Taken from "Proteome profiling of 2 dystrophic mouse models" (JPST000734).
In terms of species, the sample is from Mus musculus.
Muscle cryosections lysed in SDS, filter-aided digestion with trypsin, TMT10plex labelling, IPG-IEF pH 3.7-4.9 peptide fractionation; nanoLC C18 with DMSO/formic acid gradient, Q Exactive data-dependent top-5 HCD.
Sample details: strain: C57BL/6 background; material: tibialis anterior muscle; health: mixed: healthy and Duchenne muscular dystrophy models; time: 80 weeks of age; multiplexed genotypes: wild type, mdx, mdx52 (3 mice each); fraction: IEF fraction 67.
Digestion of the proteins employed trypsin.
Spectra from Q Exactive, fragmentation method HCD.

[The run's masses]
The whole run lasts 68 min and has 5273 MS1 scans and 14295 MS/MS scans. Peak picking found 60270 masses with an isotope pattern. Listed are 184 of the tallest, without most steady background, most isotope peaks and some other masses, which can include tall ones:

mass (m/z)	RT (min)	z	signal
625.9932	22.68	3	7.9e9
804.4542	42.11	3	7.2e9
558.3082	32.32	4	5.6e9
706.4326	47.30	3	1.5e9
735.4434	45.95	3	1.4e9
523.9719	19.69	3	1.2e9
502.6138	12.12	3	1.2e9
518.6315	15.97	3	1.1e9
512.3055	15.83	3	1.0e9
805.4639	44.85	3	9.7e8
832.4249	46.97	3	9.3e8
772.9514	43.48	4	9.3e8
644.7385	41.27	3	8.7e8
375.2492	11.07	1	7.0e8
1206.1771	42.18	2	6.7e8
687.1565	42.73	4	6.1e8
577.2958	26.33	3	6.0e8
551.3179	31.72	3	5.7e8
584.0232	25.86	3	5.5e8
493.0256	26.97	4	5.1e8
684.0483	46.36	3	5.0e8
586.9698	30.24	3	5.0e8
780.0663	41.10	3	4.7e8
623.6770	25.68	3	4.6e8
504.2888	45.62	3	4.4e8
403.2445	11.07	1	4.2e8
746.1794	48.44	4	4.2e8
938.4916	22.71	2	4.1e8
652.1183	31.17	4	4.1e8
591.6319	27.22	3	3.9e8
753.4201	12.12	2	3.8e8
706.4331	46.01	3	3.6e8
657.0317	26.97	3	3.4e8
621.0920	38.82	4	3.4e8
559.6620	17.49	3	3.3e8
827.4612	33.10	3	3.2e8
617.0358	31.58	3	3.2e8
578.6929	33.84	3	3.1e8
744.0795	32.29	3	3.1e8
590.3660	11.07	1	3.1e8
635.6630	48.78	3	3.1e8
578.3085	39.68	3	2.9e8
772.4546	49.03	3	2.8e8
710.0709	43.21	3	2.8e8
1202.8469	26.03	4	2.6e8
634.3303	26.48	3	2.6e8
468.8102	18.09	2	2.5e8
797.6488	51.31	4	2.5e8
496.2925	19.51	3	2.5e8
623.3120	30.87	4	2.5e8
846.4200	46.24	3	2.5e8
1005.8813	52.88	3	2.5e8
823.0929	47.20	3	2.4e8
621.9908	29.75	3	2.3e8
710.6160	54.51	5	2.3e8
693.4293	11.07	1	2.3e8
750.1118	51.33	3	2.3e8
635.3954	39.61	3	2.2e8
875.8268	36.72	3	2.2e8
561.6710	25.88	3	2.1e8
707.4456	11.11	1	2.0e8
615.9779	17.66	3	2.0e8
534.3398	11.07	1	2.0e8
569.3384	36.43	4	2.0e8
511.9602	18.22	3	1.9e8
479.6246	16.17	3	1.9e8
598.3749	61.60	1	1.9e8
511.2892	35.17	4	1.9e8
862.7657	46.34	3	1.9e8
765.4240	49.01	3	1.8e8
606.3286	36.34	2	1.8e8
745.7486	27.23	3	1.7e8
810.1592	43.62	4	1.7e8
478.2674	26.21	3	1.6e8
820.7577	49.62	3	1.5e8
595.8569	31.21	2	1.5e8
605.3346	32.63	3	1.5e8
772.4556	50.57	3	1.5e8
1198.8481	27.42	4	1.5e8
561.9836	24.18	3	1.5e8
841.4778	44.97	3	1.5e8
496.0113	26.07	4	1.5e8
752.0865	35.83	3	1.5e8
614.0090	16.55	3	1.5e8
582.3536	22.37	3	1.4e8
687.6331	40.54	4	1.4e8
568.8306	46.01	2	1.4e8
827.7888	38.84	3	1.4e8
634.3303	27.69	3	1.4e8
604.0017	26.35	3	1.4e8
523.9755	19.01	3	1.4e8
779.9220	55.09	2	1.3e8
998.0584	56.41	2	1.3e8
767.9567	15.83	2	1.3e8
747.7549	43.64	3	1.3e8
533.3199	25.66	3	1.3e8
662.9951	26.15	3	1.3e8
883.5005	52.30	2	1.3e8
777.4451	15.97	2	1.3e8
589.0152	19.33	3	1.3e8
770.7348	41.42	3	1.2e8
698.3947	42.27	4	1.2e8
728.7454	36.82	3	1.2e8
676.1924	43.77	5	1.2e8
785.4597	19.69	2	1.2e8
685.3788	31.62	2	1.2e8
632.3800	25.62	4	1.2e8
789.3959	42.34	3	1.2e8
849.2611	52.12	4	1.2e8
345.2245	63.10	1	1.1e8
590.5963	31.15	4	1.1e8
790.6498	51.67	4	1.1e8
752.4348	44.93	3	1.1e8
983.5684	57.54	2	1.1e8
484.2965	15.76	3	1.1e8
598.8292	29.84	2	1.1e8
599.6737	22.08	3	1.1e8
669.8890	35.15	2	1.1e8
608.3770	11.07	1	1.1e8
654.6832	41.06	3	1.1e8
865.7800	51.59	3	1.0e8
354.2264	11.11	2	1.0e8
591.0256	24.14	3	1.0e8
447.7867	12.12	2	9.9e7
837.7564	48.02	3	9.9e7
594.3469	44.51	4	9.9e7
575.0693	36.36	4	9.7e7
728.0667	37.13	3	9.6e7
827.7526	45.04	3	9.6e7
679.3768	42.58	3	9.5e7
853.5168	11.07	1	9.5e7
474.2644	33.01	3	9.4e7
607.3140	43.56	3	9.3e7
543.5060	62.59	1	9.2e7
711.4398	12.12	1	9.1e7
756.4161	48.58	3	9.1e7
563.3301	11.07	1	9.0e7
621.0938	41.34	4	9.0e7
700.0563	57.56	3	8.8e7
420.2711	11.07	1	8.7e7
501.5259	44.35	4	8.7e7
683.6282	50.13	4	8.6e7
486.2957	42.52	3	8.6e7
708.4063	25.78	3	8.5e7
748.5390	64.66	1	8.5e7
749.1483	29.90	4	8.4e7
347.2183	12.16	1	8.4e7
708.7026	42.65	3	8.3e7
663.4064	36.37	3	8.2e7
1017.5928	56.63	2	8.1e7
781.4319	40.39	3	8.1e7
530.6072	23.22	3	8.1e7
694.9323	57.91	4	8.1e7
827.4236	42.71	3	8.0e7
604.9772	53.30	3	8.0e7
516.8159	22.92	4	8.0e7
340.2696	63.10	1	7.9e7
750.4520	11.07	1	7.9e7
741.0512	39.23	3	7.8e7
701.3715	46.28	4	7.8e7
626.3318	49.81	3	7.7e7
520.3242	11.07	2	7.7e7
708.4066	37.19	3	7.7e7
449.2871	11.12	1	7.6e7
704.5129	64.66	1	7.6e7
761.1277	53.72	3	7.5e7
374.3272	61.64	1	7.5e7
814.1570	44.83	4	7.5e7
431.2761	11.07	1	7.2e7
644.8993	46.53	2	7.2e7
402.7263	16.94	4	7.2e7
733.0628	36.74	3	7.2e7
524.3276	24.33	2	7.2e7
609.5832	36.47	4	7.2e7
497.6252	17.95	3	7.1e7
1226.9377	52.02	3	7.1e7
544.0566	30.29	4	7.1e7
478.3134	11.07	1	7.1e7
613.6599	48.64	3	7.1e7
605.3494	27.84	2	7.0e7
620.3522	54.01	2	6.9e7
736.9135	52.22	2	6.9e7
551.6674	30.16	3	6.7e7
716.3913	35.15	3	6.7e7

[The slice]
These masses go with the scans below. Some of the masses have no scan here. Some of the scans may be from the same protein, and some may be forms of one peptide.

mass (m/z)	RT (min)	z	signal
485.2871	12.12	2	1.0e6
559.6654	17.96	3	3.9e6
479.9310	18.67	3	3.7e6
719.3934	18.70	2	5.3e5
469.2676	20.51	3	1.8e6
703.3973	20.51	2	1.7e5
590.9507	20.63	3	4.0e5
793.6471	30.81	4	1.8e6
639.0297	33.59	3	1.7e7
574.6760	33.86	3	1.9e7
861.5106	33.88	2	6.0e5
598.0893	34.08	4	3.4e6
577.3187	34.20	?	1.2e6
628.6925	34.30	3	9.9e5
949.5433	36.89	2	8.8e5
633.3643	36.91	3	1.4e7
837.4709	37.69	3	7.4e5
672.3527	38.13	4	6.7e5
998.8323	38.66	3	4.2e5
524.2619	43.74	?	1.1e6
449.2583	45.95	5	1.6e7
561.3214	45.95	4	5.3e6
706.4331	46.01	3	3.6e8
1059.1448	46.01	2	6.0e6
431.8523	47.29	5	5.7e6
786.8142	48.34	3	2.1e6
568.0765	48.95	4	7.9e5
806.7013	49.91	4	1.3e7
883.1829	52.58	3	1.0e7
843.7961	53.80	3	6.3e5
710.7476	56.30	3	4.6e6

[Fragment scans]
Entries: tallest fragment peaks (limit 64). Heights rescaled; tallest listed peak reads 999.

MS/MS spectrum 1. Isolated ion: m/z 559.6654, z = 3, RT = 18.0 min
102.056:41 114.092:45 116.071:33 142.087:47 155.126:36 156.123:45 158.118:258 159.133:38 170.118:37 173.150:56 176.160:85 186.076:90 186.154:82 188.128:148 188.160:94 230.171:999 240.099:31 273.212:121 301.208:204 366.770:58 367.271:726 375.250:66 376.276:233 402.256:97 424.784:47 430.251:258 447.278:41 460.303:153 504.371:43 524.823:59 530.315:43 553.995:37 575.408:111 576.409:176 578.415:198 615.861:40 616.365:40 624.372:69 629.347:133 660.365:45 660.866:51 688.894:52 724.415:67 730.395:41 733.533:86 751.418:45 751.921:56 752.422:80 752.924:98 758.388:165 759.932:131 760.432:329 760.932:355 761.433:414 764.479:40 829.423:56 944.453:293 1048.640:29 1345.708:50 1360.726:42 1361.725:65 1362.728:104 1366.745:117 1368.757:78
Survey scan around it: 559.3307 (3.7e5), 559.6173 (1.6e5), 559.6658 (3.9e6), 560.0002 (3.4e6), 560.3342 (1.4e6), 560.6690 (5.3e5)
Proposed peptides:
- (tmt)-AEQAEADK(tmt)K(tmt) | secure
Peak identities:
| m/z | ion |
|---|---|
| 102.06 | E immonium |
| 230.17 | cleaved tag |
| 273.21 | a1 |
| 301.21 | b1 |
| 367.27 | y2++ |
| 376.28 | y1 |
| 402.26 | a2 |
| 424.78 | y3++ |
| 430.25 | b2 |
| 460.30 | y4++ |
| 524.82 | y5++ |
| 530.32 | a3 |
| 554.00 | prec-NH3+++ |
| 615.86 | y7-NH3++ |
| 616.37 | y7-NH3++ isotope |
| 624.37 | y7++ |
| 629.35 | b4 |
| 688.89 | y8++ |
| 730.40 | a5 |
| 733.53 | y2 |
| 758.39 | b5 |
| 829.42 | b6 |
| 944.45 | b7 |
| 1048.64 | y5 |

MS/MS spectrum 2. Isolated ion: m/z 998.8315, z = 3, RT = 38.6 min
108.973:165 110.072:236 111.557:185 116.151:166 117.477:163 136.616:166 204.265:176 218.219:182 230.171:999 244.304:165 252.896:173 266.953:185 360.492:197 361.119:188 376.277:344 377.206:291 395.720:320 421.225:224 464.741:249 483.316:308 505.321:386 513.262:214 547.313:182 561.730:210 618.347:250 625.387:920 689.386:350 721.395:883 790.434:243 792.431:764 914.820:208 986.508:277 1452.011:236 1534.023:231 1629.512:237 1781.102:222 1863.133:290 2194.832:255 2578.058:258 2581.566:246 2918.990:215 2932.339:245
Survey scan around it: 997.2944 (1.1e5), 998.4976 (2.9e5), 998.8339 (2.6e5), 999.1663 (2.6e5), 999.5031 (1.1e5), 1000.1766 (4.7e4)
Proposed peptides:
- (tmt)-M(ox)VAAATSSLC(cam)EAANASVQGHASEEK(tmt) at M+1 | probable
Peak identities:
| m/z | ion |
|---|---|
| 110.07 | H immonium |
| 230.17 | cleaved tag |
| 361.12 | int(C(cam)EA) |
| 376.28 | y1 |
| 377.21 | b1 |
| 483.32 | b3-CH4SO |
| 505.32 | y2 |
| 547.31 | b3 |
| 618.35 | b4 |
| 625.39 | b5-CH4SO |
| 689.39 | b5 |
| 721.40 | y4 |
| 790.43 | b6 |
| 792.43 | y5 |
| 986.51 | y7 |

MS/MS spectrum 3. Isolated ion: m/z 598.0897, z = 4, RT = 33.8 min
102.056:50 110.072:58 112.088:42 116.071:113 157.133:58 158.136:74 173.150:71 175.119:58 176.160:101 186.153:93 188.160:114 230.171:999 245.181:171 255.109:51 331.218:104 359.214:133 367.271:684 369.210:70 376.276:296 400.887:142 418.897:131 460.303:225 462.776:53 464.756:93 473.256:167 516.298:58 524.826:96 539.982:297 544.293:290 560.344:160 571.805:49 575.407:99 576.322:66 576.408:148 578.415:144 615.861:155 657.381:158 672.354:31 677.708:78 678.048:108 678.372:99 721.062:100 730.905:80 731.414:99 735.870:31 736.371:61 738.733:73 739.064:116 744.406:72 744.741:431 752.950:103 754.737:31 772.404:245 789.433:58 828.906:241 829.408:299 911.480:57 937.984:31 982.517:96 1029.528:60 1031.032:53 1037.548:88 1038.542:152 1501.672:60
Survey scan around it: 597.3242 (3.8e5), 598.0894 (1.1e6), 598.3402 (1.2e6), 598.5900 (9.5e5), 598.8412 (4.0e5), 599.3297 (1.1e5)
Proposed peptides:
- (tmt)-ENAIDRAE(me)QAEADK(tmt)K(tmt) | uncertain
- (tmt)-ENALDRAE(me)QAEADK(tmt)K(tmt) | uncertain
The I/L forms fit the peaks equally well.
Peak identities, assuming the first:
| m/z | ion |
|---|---|
| 102.06 | E immonium |
| 112.09 | R-NH3 immonium |
| 230.17 | cleaved tag |
| 245.18 | y2+++ |
| 331.22 | a1 |
| 359.21 | b1 |
| 367.27 | y2++ |
| 376.28 | y1 |
| 460.30 | y4++ |
| 464.76 | b6++ |
| 473.26 | b2 |
| 516.30 | a3 |
| 524.83 | y5++ |
| 539.98 | y10+++ |
| 544.29 | b3 |
| 560.34 | y6++ |
| 571.81 | b8++ |
| 615.86 | y7-NH3++ |
| 657.38 | b4 |
| 677.71 | y14+++ |
| 678.05 | y14+++ isotope |
| 731.41 | y9++ |
| 735.87 | b11++ |
| 744.41 | a5 |
| 772.40 | b5 |
| 828.91 | b13++ |
| 829.41 | b13++ isotope |
| 911.48 | b6-NH3 |
| 982.52 | b7-NH3 |

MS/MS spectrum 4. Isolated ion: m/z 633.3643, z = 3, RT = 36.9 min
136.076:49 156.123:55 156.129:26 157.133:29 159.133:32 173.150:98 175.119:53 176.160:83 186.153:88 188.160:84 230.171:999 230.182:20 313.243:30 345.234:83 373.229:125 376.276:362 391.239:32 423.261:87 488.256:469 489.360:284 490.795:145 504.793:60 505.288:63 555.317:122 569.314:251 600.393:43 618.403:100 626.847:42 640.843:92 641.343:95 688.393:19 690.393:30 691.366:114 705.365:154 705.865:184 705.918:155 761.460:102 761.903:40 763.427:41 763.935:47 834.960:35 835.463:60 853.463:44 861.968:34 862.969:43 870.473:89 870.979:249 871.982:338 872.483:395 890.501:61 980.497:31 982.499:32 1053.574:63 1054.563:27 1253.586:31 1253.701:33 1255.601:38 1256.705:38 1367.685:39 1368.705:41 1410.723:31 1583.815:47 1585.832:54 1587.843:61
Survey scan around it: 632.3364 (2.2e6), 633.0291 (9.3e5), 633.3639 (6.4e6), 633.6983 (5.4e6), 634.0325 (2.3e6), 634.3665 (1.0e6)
Proposed peptides:
- (tmt)-E(me)DK(tmt)YEE(me)EIK(tmt) | probable
Peak identities:
| m/z | ion |
|---|---|
| 136.08 | Y immonium |
| 230.17 | cleaved tag |
| 345.23 | a1 |
| 373.23 | b1 |
| 376.28 | y1 |
| 423.26 | b3++ |
| 488.26 | b2 |
| 489.36 | y2 |
| 504.79 | b4++ |
| 569.31 | b5++ |
| 600.39 | y3-H2O |
| 618.40 | y3 |
| 640.84 | b6++ |
| 641.34 | b6++ isotope |
| 705.37 | b7++ |
| 705.87 | b7++ isotope |
| 705.92 | y7++ |
| 761.46 | y4 |
| 761.90 | b8++ |
| 763.43 | y8++ |
| 763.94 | y8++ isotope |
| 890.50 | y5 |
| 1053.57 | y6 |

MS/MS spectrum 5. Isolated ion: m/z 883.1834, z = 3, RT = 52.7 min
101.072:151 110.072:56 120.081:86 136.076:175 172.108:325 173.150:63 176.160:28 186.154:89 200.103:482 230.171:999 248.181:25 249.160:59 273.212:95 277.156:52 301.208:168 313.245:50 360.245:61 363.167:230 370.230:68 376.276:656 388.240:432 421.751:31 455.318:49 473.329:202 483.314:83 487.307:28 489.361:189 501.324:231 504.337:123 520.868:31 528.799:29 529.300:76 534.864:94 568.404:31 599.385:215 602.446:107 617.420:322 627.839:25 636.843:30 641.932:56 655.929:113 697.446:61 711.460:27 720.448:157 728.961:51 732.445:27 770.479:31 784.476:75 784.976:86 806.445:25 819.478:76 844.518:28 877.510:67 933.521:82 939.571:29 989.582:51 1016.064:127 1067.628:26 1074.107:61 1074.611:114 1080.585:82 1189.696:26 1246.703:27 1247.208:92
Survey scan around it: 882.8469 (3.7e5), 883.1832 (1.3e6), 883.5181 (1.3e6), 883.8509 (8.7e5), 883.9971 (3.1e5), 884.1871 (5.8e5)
Proposed peptides:
- (tmt)-ASIPLK(tmt)ELEQFNSDIQK(tmt) | secure
Peak identities:
| m/z | ion |
|---|---|
| 101.07 | Q immonium |
| 120.08 | F immonium |
| 230.17 | cleaved tag |
| 273.21 | a1 |
| 301.21 | b1 |
| 360.25 | a2 |
| 370.23 | b2-H2O |
| 376.28 | y1 |
| 388.24 | b2 |
| 473.33 | a3 |
| 483.31 | b3-H2O |
| 487.31 | y2-NH3 |
| 501.32 | b3 |
| 504.34 | y2 |
| 534.86 | b6++ |
| 568.40 | int(PLK(tmt)) |
| 599.39 | b7++ |
| 617.42 | y3 |
| 655.93 | b8++ |
| 697.45 | int(PLK(tmt)E) |
| 711.46 | b5 |
| 720.45 | b9++ |
| 732.45 | y4 |
| 784.48 | b10++ |
| 784.98 | b10++ isotope |
| 819.48 | y5 |
| 877.51 | prec-NH3+++ |
| 933.52 | y6 |
| 939.57 | int(PLK(tmt)ELE) |
| 1016.06 | b14++ |
| 1074.11 | y14++ |
| 1074.61 | y14++ isotope |
| 1080.59 | y7 |

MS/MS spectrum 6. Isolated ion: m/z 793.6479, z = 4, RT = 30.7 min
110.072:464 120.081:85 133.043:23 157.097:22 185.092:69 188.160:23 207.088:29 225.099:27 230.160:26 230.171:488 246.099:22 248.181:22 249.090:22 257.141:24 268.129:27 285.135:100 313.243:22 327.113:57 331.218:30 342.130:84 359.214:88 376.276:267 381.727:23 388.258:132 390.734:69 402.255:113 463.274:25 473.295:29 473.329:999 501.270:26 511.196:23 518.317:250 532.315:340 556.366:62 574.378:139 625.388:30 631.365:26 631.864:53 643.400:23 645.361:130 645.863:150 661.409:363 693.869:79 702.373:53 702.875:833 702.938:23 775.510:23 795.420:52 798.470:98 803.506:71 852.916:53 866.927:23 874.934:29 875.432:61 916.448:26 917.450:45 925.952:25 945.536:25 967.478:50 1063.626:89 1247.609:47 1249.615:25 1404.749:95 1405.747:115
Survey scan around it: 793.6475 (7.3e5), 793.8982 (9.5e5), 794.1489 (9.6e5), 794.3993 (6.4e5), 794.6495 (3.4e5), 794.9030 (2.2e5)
Proposed peptides:
- (tmt)-ESK(tmt)PYPEDPSC(cam)TM(ox)TEFHSTPK(tmt) | secure
Peak identities:
| m/z | ion |
|---|---|
| 110.07 | H immonium |
| 120.08 | F immonium |
| 133.04 | C(cam) immonium |
| 157.10 | int(PS-CO) |
| 185.09 | int(PS) |
| 207.09 | int(HS-H2O) |
| 225.10 | int(HS) |
| 230.17 | cleaved tag |
| 249.09 | int(TM(ox)) |
| 257.14 | int(FH-CO) |
| 285.14 | int(FH) |
| 331.22 | a1 |
| 342.13 | int(PED) |
| 359.21 | b1 |
| 376.28 | y1 |
| 390.73 | y5-H2O++ |
| 402.26 | b3++ |
| 473.33 | y2 |
| 532.32 | b5++ |
| 556.37 | y3-H2O |
| 574.38 | y3 |
| 643.40 | y4-H2O |
| 645.36 | b7++ |
| 645.86 | b7++ isotope |
| 661.41 | y4 |
| 693.87 | b8-H2O++ |
| 702.88 | b8++ |
| 775.51 | a3 |
| 798.47 | y5 |
| 803.51 | b3 |
| 874.93 | b11++ |
| 916.45 | b12-H2O++ |
| 945.54 | y6 |
| 1063.63 | b5 |
| 1404.75 | b8 |
| 1405.75 | b8 isotope |

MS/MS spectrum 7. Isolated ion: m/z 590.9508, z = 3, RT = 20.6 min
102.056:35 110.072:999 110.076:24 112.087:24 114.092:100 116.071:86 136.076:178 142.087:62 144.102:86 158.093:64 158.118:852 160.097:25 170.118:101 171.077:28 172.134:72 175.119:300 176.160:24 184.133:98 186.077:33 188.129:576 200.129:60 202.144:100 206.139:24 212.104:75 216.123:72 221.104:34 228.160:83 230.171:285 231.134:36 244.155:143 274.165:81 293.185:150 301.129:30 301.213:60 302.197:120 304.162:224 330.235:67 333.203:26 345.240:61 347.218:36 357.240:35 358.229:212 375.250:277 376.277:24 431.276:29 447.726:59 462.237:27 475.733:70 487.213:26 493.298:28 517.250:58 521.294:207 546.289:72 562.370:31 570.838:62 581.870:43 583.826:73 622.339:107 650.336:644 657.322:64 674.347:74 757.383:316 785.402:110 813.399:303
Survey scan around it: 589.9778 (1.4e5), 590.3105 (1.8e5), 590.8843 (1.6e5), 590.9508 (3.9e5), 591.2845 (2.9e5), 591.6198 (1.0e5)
Proposed peptides:
- (tmt)-QYEYHM(ox)QLEER | secure
Peak identities:
| m/z | ion |
|---|---|
| 102.06 | E immonium |
| 110.07 | H immonium |
| 112.09 | R-NH3 immonium |
| 136.08 | Y immonium |
| 158.09 | y1-NH3 |
| 175.12 | y1 |
| 230.17 | cleaved tag |
| 301.13 | int(YH) |
| 304.16 | y2 |
| 330.24 | a1 |
| 358.23 | b1 |
| 475.73 | b5++ |
| 493.30 | a2 |
| 521.29 | b2 |
| 546.29 | y4 |
| 622.34 | a3 |
| 650.34 | b3 |
| 657.32 | y5-NH3 |
| 674.35 | y5 |
| 757.38 | y6-CH4SO |
| 785.40 | a4 |
| 813.40 | b4 |

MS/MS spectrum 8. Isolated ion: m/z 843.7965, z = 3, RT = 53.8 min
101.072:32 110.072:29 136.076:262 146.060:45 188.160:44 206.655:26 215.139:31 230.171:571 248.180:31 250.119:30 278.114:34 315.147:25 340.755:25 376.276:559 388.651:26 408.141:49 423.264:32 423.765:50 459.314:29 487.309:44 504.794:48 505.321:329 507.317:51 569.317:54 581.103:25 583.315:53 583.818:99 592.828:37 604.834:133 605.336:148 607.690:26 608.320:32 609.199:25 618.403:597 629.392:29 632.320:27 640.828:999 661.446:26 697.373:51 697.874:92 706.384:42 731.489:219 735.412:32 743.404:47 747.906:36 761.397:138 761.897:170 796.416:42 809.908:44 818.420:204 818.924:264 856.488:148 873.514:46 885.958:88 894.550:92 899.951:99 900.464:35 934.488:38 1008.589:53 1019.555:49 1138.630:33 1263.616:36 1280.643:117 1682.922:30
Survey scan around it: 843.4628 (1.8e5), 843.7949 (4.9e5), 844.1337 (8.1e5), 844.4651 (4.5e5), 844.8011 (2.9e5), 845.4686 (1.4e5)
Proposed peptides:
- (tmt)-YRGPGIYEDLQNYILEK(tmt) | secure
Peak identities:
| m/z | ion |
|---|---|
| 101.07 | Q immonium |
| 136.08 | Y immonium |
| 230.17 | cleaved tag |
| 250.12 | int(NY-CO) |
| 278.11 | int(NY) |
| 376.28 | y1 |
| 408.14 | int(YED) |
| 487.31 | y2-H2O |
| 505.32 | y2 |
| 583.32 | b8++ |
| 618.40 | y3 |
| 632.32 | b9-NH3++ |
| 640.83 | b9++ |
| 697.37 | b10++ |
| 731.49 | y4 |
| 743.40 | b5-NH3 |
| 761.40 | b11++ |
| 761.90 | b11++ isotope |
| 809.91 | b12-NH3++ |
| 818.42 | b12++ |
| 818.92 | b12++ isotope |
| 856.49 | b6-NH3 |
| 873.51 | b6 |
| 894.55 | y5 |
| 899.95 | b13++ |
| 1008.59 | y6 |
| 1019.56 | b7-NH3 |
| 1263.62 | b9-NH3 |
| 1280.64 | b9 |

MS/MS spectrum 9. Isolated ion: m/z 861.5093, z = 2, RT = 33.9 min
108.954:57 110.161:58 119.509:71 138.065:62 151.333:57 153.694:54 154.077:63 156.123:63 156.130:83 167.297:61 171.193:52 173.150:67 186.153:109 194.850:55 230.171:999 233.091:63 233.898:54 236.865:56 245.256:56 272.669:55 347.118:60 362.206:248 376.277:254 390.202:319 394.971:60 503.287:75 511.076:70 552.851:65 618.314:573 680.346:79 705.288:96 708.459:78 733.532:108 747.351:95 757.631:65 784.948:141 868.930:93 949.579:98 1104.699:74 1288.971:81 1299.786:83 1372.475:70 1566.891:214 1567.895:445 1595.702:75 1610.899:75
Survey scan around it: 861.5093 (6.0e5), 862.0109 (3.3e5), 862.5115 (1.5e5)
Proposed peptides:
- (tmt)-C(cam)LDEIEK(tmt)K(tmt) | secure
Peak identities:
| m/z | ion |
|---|---|
| 230.17 | cleaved tag |
| 362.21 | a1 |
| 376.28 | y1 |
| 390.20 | b1 |
| 503.29 | b2 |
| 552.85 | y5++ |
| 618.31 | b3 |
| 733.53 | y2 |
| 747.35 | b4 |
| 1104.70 | y5 |

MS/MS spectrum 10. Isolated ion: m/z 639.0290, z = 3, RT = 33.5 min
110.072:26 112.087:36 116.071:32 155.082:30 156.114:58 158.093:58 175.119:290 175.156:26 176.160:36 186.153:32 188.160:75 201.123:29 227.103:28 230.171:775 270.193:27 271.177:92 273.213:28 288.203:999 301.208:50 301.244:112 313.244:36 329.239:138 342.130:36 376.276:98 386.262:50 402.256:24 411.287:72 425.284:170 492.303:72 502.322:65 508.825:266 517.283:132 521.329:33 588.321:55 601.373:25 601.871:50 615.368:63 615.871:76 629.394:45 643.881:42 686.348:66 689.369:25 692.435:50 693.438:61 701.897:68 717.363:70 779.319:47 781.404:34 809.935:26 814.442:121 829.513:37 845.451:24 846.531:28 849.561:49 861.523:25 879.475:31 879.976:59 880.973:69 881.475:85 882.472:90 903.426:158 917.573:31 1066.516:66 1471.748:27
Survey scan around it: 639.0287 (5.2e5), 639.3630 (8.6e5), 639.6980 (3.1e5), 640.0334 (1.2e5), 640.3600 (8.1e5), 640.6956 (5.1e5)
Proposed peptides:
- (tmt)-VYK(tmt)PGPEGPEDLR | secure
Peak identities:
| m/z | ion |
|---|---|
| 112.09 | R-NH3 immonium |
| 155.08 | int(PG) |
| 158.09 | y1-NH3 |
| 175.12 | y1 |
| 227.10 | int(PE) |
| 230.17 | cleaved tag |
| 270.19 | y2-H2O |
| 271.18 | y2-NH3 |
| 288.20 | y2 |
| 301.24 | a1 |
| 329.24 | b1 |
| 342.13 | int(PED) |
| 425.28 | b3++ |
| 492.30 | b2 |
| 502.32 | b5++ |
| 521.33 | int(YK(tmt)) |
| 615.37 | b7++ |
| 615.87 | b7++ isotope |
| 643.88 | b8++ |
| 686.35 | y6 |
| 814.44 | b11++ |
| 849.56 | b3 |
| 1066.52 | y10 |

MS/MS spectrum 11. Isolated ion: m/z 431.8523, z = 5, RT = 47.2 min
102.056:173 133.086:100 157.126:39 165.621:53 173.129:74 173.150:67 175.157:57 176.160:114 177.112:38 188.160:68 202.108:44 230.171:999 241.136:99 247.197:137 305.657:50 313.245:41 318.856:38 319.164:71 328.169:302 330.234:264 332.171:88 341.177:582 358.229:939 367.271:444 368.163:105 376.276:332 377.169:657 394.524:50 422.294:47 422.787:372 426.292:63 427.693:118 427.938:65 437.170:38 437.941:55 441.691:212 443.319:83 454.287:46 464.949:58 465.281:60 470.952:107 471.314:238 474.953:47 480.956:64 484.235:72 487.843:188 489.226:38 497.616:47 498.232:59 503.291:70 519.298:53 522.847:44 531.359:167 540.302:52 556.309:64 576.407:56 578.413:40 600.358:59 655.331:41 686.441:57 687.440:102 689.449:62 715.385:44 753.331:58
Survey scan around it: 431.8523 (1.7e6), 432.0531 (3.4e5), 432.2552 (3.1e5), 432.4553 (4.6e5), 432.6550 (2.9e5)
Proposed peptides: unassigned

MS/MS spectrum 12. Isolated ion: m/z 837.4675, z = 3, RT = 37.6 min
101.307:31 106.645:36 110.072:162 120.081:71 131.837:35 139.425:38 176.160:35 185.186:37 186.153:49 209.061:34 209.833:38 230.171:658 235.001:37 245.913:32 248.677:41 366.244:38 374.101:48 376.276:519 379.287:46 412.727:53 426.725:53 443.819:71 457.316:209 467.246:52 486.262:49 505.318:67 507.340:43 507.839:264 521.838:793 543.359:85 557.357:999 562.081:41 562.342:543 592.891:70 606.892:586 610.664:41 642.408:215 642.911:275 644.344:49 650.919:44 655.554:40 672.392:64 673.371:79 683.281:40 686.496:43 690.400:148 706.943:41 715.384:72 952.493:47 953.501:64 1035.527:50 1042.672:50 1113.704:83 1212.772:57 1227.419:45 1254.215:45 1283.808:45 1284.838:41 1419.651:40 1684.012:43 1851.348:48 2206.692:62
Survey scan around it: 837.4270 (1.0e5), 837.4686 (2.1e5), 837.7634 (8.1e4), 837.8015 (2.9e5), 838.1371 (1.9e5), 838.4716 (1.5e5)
Proposed peptides:
- (tmt)-VK(tmt)VQEAVAQM(ox)DFQGEK(tmt) | secure
Peak identities:
| m/z | ion |
|---|---|
| 120.08 | F immonium |
| 230.17 | cleaved tag |
| 376.28 | y1 |
| 457.32 | b4++ |
| 505.32 | y2 |
| 521.84 | b5++ |
| 557.36 | b6++ |
| 562.34 | y3 |
| 606.89 | b7++ |
| 642.41 | b8++ |
| 642.91 | b8++ isotope |
| 672.39 | y4-H2O |
| 673.37 | y4-NH3 |
| 686.50 | b2 |
| 690.40 | y4 |
| 952.49 | y6 |
| 1035.53 | y7-CH4SO |
| 1042.67 | b5 |
| 1113.70 | b6 |
| 1212.77 | b7 |
| 1283.81 | b8 |

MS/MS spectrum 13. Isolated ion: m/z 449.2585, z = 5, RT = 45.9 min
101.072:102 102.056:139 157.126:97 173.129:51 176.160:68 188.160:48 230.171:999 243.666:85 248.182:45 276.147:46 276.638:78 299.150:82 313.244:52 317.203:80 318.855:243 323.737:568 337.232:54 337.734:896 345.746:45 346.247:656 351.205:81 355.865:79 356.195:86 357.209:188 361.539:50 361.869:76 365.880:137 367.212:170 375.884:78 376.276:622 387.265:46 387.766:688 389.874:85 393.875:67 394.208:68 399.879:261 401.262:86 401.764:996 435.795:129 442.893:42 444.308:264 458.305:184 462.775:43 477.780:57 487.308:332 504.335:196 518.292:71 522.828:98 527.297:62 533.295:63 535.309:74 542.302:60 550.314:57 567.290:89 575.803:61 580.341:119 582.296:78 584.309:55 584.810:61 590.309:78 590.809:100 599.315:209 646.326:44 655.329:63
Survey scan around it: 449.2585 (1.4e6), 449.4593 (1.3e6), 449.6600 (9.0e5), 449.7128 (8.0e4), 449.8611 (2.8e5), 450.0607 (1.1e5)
Proposed peptides:
- (tmt)-SK(tmt)QLEDELVSLQK(tmt) with a calcium ion in place of two protons (+37.947 Da) (unlocalised) | probable
Peak identities:
| m/z | ion |
|---|---|
| 101.07 | Q immonium |
| 102.06 | E immonium |
| 230.17 | cleaved tag |
| 317.20 | b1 |
| 337.73 | b2++ |
| 376.28 | y1 |
| 401.76 | b3++ |
| 458.31 | b4++ |
| 487.31 | y2-NH3 |
| 504.34 | y2 |
| 522.83 | b5++ |
| 533.30 | y7-H2O++ |
| 542.30 | y7++ |
| 580.34 | b6++ |
| 590.81 | y8-H2O++ |
| 655.33 | b7-NH3++ |

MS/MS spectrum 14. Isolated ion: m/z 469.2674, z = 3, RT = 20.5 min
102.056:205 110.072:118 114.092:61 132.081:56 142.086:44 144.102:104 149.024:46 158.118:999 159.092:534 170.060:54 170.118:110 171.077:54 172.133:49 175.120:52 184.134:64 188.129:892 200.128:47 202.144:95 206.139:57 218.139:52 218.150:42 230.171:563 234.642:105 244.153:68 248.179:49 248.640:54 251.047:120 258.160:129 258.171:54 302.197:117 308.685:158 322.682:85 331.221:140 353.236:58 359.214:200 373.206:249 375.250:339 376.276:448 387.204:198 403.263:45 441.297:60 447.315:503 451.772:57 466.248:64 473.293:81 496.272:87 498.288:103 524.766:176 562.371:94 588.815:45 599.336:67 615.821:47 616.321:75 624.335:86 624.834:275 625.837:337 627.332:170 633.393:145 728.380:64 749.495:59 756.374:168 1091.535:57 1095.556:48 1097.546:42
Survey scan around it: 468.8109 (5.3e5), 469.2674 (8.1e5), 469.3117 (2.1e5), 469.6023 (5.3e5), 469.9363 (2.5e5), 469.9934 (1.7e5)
Proposed peptides:
- (tmt)-EREEWAK(tmt) | secure
Peak identities:
| m/z | ion |
|---|---|
| 102.06 | E immonium |
| 159.09 | W immonium |
| 230.17 | cleaved tag |
| 258.16 | b2++ |
| 308.69 | y3-NH3++ |
| 322.68 | b3++ |
| 331.22 | a1 |
| 359.21 | b1 |
| 373.21 | y4-NH3++ |
| 376.28 | y1 |
| 387.20 | b4++ |
| 447.32 | y2 |
| 498.29 | b2-NH3 |
| 627.33 | b3-NH3 |
| 633.39 | y3 |
| 756.37 | b4-NH3 |

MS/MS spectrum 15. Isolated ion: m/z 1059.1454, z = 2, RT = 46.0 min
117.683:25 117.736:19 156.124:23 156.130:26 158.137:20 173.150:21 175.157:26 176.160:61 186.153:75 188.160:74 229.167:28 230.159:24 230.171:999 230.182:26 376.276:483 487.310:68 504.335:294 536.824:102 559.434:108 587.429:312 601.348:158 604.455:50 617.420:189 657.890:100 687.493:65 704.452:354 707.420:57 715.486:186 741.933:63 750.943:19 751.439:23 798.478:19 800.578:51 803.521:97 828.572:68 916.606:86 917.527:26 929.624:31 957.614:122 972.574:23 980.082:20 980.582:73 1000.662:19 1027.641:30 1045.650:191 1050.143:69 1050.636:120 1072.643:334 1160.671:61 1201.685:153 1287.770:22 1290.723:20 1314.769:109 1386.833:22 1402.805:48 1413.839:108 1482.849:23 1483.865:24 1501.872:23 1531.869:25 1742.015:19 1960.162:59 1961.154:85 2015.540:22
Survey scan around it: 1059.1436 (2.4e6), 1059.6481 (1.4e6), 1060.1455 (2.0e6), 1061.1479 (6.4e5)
Proposed peptides:
- (tmt)-K(tmt)QLEDELVSLQK(tmt) | secure
Peak identities:
| m/z | ion |
|---|---|
| 230.17 | cleaved tag |
| 376.28 | y1 |
| 487.31 | y2-NH3 |
| 504.34 | y2 |
| 559.43 | a1 |
| 587.43 | b1 |
| 601.35 | b6++ |
| 617.42 | y3 |
| 657.89 | b7++ |
| 687.49 | a2 |
| 704.45 | y4 |
| 707.42 | b8++ |
| 715.49 | b2 |
| 741.93 | b9-H2O++ |
| 750.94 | b9++ |
| 751.44 | b9++ isotope |
| 798.48 | b10-H2O++ |
| 800.58 | a3 |
| 803.52 | y5 |
| 828.57 | b3 |
| 916.61 | y6 |
| 929.62 | a4 |
| 957.61 | b4 |
| 1027.64 | y7-H2O |
| 1045.65 | y7 |
| 1050.14 | prec-H2O++ |
| 1050.64 | prec-NH3++ |
| 1072.64 | b5 |
| 1160.67 | y8 |
| 1201.69 | b6 |
| 1314.77 | b7 |
| 1402.81 | y10 |
| 1413.84 | b8 |
| 1482.85 | b9-H2O |
| 1742.02 | b11 |

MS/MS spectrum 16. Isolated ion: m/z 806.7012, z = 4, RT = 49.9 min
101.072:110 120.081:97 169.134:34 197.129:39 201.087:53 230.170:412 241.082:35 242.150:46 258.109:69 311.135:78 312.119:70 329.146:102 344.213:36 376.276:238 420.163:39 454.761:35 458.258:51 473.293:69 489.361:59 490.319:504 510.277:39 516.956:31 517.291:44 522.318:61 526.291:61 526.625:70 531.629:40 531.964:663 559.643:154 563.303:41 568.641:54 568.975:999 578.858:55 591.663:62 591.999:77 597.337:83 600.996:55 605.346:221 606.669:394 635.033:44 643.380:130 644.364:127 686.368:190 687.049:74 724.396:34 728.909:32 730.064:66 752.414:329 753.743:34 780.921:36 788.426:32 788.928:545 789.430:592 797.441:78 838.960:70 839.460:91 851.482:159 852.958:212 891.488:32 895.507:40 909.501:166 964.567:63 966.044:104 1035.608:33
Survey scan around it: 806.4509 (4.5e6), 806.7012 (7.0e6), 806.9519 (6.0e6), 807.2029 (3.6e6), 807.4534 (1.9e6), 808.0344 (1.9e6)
Proposed peptides: unidentified

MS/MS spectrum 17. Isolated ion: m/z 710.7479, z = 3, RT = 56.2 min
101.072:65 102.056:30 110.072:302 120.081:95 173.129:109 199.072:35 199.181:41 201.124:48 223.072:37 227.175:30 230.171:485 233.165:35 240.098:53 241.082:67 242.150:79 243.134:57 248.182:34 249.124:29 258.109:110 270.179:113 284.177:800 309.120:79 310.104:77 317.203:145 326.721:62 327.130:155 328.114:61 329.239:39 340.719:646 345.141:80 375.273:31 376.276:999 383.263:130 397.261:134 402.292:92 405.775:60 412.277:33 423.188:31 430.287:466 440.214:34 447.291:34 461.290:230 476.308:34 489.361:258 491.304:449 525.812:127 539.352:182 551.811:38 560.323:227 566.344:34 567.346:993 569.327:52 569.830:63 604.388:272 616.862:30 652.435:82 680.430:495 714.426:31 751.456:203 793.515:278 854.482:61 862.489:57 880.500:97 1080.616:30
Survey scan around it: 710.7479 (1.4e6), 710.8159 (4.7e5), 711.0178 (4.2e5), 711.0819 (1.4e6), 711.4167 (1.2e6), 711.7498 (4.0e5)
Proposed peptides:
- (tmt)-SLHLIQESLEFIDK(tmt) | secure
Peak identities:
| m/z | ion |
|---|---|
| 101.07 | Q immonium |
| 102.06 | E immonium |
| 110.07 | H immonium |
| 120.08 | F immonium |
| 173.13 | int(SL-CO) |
| 199.18 | int(LI-CO) |
| 201.12 | int(SL) |
| 227.18 | int(LI) |
| 230.17 | cleaved tag |
| 240.10 | int(QE-H2O) |
| 242.15 | int(IQ) |
| 243.13 | int(LE) |
| 258.11 | int(QE) |
| 284.18 | b3++ |
| 317.20 | b1 |
| 327.13 | int(QES-H2O) |
| 340.72 | b4++ |
| 345.14 | int(QES) |
| 376.28 | y1 |
| 397.26 | b5++ |
| 402.29 | a2 |
| 412.28 | b2-H2O |
| 430.29 | b2 |
| 461.29 | b6++ |
| 491.30 | y2 |
| 525.81 | b7++ |
| 539.35 | a3 |
| 560.32 | b8-H2O++ |
| 567.35 | b3 |
| 569.33 | b8++ |
| 569.83 | b8++ isotope |
| 604.39 | y3 |
| 616.86 | b9-H2O++ |
| 652.44 | a4 |
| 680.43 | b4 |
| 751.46 | y4 |
| 793.52 | b5 |
| 862.49 | y5-H2O |
| 880.50 | y5 |
| 1080.62 | y7 |

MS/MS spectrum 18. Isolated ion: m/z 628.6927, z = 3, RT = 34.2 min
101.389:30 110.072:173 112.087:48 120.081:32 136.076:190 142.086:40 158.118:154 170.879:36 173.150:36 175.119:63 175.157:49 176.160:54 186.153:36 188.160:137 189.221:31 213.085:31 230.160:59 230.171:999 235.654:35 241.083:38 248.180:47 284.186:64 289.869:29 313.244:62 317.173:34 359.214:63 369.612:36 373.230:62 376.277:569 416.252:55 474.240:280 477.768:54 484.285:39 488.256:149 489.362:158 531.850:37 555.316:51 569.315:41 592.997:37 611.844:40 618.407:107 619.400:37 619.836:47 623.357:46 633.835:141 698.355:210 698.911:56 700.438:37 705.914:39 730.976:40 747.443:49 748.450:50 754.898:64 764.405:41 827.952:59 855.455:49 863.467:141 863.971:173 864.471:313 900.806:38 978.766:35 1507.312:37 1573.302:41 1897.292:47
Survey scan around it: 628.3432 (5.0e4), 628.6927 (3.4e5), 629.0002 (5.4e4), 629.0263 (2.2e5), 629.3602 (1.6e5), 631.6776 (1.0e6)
Against scan 4, this peptide measures about 14.01 Da lighter. Recurring here: scan 4's b5++, y1, y2, y3 and y7++. Moved by the same mass, divided by the ion's charge: that scan's b1 to 359.21, b2 to 474.24, b3++ to 416.25, b6++ to 633.84, b7++ to 698.36.
Proposed peptides:
- (tmt)-EDK(tmt)YE(me)EEIK(tmt) | favoured
- (tmt)-E(me)DK(tmt)YEEEIK(tmt) | outside chance
The peaks do not settle the modification site.
Peak identities, assuming the first:
| m/z | ion |
|---|---|
| 136.08 | Y immonium |
| 230.17 | cleaved tag |
| 359.21 | b1 |
| 376.28 | y1 |
| 416.25 | b3++ |
| 474.24 | b2 |
| 489.36 | y2 |
| 569.32 | b5++ |
| 618.41 | y3 |
| 633.84 | b6++ |
| 698.36 | b7++ |
| 705.91 | y7++ |
| 747.44 | y4 |
| 754.90 | b8++ |

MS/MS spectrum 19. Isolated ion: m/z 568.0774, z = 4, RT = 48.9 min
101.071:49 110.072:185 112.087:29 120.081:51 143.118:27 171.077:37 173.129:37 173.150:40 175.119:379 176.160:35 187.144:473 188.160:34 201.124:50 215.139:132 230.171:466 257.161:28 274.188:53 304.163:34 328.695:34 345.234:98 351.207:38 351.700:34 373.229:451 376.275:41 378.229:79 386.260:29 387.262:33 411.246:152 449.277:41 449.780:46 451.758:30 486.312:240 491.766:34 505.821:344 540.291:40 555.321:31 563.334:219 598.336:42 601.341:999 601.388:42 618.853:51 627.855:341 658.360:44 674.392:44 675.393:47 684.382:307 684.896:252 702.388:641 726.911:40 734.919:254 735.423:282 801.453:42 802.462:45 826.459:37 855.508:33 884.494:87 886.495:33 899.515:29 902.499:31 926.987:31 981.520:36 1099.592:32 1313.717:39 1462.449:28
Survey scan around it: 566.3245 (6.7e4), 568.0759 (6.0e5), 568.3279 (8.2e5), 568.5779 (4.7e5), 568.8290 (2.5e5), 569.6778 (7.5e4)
Proposed peptides:
- (tmt)-E(me)LDTVTLEDIK(tmt)EHVR | probable
Peak identities:
| m/z | ion |
|---|---|
| 110.07 | H immonium |
| 112.09 | R-NH3 immonium |
| 173.13 | int(TV-CO) |
| 175.12 | y1 |
| 187.14 | int(TL-CO) |
| 201.12 | int(TV) |
| 215.14 | int(TL) |
| 230.17 | cleaved tag |
| 257.16 | y2-NH3 |
| 274.19 | y2 |
| 345.23 | a1 |
| 373.23 | b1 |
| 411.25 | y3 |
| 449.28 | y5++ |
| 449.78 | y5++ isotope |
| 486.31 | b2 |
| 505.82 | y6++ |
| 540.29 | y4 |
| 563.33 | y7++ |
| 601.34 | b3 |
| 618.85 | y8-H2O++ |
| 627.86 | y8++ |
| 674.39 | a4 |
| 675.39 | y9-H2O++ |
| 702.39 | b4 |
| 734.92 | y10++ |
| 735.42 | y10++ isotope |
| 801.45 | b5 |
| 826.46 | y12-NH3++ |
| 884.49 | b6-H2O |
| 902.50 | b6 |

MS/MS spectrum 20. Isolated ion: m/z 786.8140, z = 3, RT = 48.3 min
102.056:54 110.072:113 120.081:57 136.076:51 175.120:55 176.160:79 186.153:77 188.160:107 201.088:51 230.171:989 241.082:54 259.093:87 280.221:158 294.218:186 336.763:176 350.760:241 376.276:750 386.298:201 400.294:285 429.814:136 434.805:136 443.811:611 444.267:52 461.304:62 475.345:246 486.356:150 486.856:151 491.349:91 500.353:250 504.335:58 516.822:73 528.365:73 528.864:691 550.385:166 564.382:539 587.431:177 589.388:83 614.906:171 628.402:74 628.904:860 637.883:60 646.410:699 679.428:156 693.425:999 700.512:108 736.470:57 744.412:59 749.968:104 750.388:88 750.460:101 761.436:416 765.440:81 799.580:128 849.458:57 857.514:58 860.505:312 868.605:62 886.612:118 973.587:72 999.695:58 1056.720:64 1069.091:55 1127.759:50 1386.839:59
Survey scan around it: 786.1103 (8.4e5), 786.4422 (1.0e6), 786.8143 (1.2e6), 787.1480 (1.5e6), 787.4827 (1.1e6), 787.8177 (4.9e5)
Proposed peptides:
- (tmt)-K(tmt)LVSIGAEEIVDGNVK(tmt) | secure
Peak identities:
| m/z | ion |
|---|---|
| 102.06 | E immonium |
| 201.09 | int(AE) |
| 230.17 | cleaved tag |
| 241.08 | int(EE-H2O) |
| 259.09 | int(EE) |
| 294.22 | b1++ |
| 350.76 | b2++ |
| 376.28 | y1 |
| 400.29 | b3++ |
| 434.81 | b4-H2O++ |
| 443.81 | b4++ |
| 475.35 | y2 |
| 491.35 | b5-H2O++ |
| 500.35 | b5++ |
| 528.86 | b6++ |
| 564.38 | b7++ |
| 587.43 | b1 |
| 589.39 | y3 |
| 628.40 | y4-H2O |
| 628.90 | b8++ |
| 646.41 | y4 |
| 693.43 | b9++ |
| 700.51 | b2 |
| 744.41 | y5-NH3 |
| 749.97 | b10++ |
| 761.44 | y5 |
| 799.58 | b3 |
| 860.51 | y6 |
| 868.61 | b4-H2O |
| 886.61 | b4 |
| 973.59 | y7 |
| 999.70 | b5 |
| 1056.72 | b6 |
| 1127.76 | b7 |

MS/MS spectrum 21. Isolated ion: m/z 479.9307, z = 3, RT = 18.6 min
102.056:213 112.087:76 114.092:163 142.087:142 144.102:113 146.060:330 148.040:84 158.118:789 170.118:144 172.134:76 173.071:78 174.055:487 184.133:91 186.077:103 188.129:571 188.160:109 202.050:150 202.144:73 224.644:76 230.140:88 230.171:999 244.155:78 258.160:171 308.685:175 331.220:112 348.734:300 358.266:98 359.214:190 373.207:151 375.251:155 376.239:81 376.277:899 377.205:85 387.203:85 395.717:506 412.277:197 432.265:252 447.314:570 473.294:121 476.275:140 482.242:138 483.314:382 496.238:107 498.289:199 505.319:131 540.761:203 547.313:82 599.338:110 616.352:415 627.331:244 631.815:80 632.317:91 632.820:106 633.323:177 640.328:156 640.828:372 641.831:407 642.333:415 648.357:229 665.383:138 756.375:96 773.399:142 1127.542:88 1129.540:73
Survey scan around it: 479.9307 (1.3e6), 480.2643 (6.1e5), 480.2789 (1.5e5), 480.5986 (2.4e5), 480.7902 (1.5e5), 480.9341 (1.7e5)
Compared with scan 14, this peptide measures about 31.99 Da heavier. The peaks in common include scan 14's b1, b2++, b4++, y1 and y2. Shifted by that mass: scan 14's y3 to 665.38.
Proposed peptides:
- (tmt)-EREEW(diox)AK(tmt) | probable
Peak identities:
| m/z | ion |
|---|---|
| 102.06 | E immonium |
| 112.09 | R-NH3 immonium |
| 230.17 | cleaved tag |
| 258.16 | b2++ |
| 331.22 | a1 |
| 358.27 | y1-H2O |
| 359.21 | b1 |
| 376.28 | y1 |
| 387.20 | b4++ |
| 447.31 | y2 |
| 496.24 | b5++ |
| 498.29 | b2-NH3 |
| 627.33 | b3-NH3 |
| 648.36 | y3-NH3 |
| 665.38 | y3 |
| 756.38 | b4-NH3 |
| 773.40 | b4 |

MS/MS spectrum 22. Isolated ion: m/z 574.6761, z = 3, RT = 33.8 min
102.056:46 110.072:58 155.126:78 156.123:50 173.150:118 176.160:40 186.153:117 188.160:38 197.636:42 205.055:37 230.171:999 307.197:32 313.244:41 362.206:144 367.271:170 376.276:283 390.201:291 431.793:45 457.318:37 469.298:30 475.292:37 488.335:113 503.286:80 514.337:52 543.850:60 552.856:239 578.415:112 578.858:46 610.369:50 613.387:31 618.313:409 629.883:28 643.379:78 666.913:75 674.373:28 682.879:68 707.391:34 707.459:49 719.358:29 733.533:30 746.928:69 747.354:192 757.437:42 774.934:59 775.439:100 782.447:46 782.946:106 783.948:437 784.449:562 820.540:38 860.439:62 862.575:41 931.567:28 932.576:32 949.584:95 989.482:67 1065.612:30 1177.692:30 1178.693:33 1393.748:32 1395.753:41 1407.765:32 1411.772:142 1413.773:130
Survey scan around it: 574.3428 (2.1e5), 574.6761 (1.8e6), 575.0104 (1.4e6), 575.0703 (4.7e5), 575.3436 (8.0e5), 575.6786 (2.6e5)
Same neutral mass as scan 9, in a different charge state and at about the same time. Shared peaks include scan 9's b1, b2, b3, b4, y1, y2 and y5++.
Proposed peptides:
- (tmt)-C(cam)LDEIEK(tmt)K(tmt) | secure
Peak identities:
| m/z | ion |
|---|---|
| 102.06 | E immonium |
| 230.17 | cleaved tag |
| 362.21 | a1 |
| 367.27 | y2++ |
| 376.28 | y1 |
| 390.20 | b1 |
| 431.79 | y3++ |
| 475.29 | a2 |
| 488.34 | y4++ |
| 503.29 | b2 |
| 543.85 | y5-H2O++ |
| 552.86 | y5++ |
| 610.37 | y6++ |
| 618.31 | b3 |
| 666.91 | y7++ |
| 719.36 | a4 |
| 733.53 | y2 |
| 747.35 | b4 |
| 860.44 | b5 |
| 862.58 | y3 |
| 989.48 | b6 |

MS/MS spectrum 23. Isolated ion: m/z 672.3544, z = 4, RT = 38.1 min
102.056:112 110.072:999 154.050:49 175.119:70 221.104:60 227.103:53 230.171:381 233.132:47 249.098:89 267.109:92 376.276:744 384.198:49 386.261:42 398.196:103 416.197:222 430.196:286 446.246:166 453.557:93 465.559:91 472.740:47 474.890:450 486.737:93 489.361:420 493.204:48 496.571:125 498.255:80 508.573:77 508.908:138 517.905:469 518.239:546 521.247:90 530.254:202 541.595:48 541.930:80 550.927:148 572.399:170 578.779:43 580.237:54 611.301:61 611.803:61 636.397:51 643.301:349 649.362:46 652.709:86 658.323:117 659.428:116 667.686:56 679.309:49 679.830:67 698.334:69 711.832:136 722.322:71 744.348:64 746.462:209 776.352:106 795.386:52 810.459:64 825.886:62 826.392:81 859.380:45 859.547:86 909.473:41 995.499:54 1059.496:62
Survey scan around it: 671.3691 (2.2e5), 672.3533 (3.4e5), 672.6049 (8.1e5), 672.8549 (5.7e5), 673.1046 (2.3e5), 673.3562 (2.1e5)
Proposed peptides:
- (tmt)-TDM(ox)EHLSPEHEVILSSM(ox)IK(tmt) | secure
Peak identities:
| m/z | ion |
|---|---|
| 102.06 | E immonium |
| 110.07 | H immonium |
| 227.10 | int(PE) |
| 230.17 | cleaved tag |
| 249.10 | int(EH-H2O) |
| 267.11 | int(EH) |
| 376.28 | y1 |
| 430.20 | b5++ |
| 446.25 | b2 |
| 474.89 | b10+++ |
| 486.74 | b6++ |
| 489.36 | y2 |
| 493.20 | int(PEHE) |
| 517.91 | b11+++ |
| 518.24 | b11+++ isotope |
| 521.25 | b7-H2O++ |
| 530.25 | b7++ |
| 550.93 | b12+++ |
| 572.40 | y3-CH4SO |
| 578.78 | b8++ |
| 636.40 | y3 |
| 643.30 | b9++ |
| 658.32 | b4-CH4SO |
| 659.43 | y4-CH4SO |
| 711.83 | b10++ |
| 722.32 | b4 |
| 746.46 | y5-CH4SO |
| 776.35 | b11++ |
| 795.39 | b5-CH4SO |
| 810.46 | y5 |
| 825.89 | b12++ |
| 826.39 | b12++ isotope |
| 859.38 | b5 |
| 859.55 | y6-CH4SO |
| 995.50 | b7-CH4SO |
| 1059.50 | b7 |

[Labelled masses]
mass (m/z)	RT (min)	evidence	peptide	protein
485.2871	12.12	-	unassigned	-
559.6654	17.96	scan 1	(tmt)-AEQAEADK(tmt)K(tmt)	Tpm1 (or a close relative)
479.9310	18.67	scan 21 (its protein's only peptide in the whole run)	(tmt)-EREEW(diox)AK(tmt)	Uqcrb (rests on one peptide)
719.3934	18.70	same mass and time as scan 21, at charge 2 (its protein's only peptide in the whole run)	(tmt)-EREEW(diox)AK(tmt)	Uqcrb (rests on one peptide)
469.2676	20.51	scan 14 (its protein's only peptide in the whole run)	(tmt)-EREEWAK(tmt)	Uqcrb (rests on one peptide)
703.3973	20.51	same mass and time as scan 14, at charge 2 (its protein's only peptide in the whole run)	(tmt)-EREEWAK(tmt)	Uqcrb (rests on one peptide)
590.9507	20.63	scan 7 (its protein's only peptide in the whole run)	(tmt)-QYEYHM(ox)QLEER	Mad1l1 (rests on one peptide)
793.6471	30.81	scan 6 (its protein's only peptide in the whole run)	(tmt)-ESK(tmt)PYPEDPSC(cam)TM(ox)TEFHSTPK(tmt)	Anpep (rests on one peptide)
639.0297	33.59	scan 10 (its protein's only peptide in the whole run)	(tmt)-VYK(tmt)PGPEGPEDLR	Igfn1 (rests on one peptide)
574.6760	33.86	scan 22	(tmt)-C(cam)LDEIEK(tmt)K(tmt)	Dmd
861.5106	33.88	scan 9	(tmt)-C(cam)LDEIEK(tmt)K(tmt)	Dmd
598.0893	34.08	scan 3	(tmt)-ENAIDRAE(me)QAEADK(tmt)K(tmt) (I or L uncertain)	Tpm1 (or a close relative)
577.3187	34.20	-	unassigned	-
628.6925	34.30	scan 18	(tmt)-EDK(tmt)YE(me)EEIK(tmt) (site uncertain)	Tpm1 (or a close relative)
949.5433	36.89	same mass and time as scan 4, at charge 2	(tmt)-E(me)DK(tmt)YEE(me)EIK(tmt)	Tpm1 (or a close relative)
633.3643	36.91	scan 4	(tmt)-E(me)DK(tmt)YEE(me)EIK(tmt)	Tpm1 (or a close relative)
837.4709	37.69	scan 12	(tmt)-VK(tmt)VQEAVAQM(ox)DFQGEK(tmt)	Dmd
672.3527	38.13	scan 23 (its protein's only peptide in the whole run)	(tmt)-TDM(ox)EHLSPEHEVILSSM(ox)IK(tmt)	Relch (rests on one peptide)
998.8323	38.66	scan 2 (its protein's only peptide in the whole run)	(tmt)-M(ox)VAAATSSLC(cam)EAANASVQGHASEEK(tmt) at M+1	Tln2 (rests on one peptide)
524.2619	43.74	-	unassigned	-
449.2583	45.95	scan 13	(tmt)-SK(tmt)QLEDELVSLQK(tmt) plus a calcium ion in place of two protons (+37.947 Da), site not determined	Tpm1
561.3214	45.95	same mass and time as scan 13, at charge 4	(tmt)-SK(tmt)QLEDELVSLQK(tmt) with a calcium ion in place of two protons (+37.947 Da) (unlocalised)	Tpm1
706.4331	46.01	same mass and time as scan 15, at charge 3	(tmt)-K(tmt)QLEDELVSLQK(tmt)	Tpm1
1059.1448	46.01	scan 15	(tmt)-K(tmt)QLEDELVSLQK(tmt)	Tpm1
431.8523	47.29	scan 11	unassigned	-
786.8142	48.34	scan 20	(tmt)-K(tmt)LVSIGAEEIVDGNVK(tmt)	Actn2 (or a close relative)
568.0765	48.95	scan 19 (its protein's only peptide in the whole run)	(tmt)-E(me)LDTVTLEDIK(tmt)EHVR	Psmd3 (rests on one peptide)
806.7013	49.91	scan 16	unassigned	-
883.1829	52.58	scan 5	(tmt)-ASIPLK(tmt)ELEQFNSDIQK(tmt)	Dmd
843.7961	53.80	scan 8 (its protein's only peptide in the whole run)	(tmt)-YRGPGIYEDLQNYILEK(tmt)	Tmx4 (rests on one peptide)
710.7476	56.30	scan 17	(tmt)-SLHLIQESLEFIDK(tmt)	Dmd

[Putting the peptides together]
- Scans 1, 3, 4, 13, 15 and 18: 5 peptides of Tropomyosin alpha-1 chain (Tpm1, P58771). These scans cover residues 16-30, 36-48 and 218-226 of its 284 residues. 3 of the peptides could also come from a close relative.
- Scans 5, 9, 12, 17 and 22: 4 peptides of Dystrophin (Dmd, P11531). These scans cover residues 1380-1393, 1778-1794, 1894-1901 and 2074-2089 of its 3678 residues.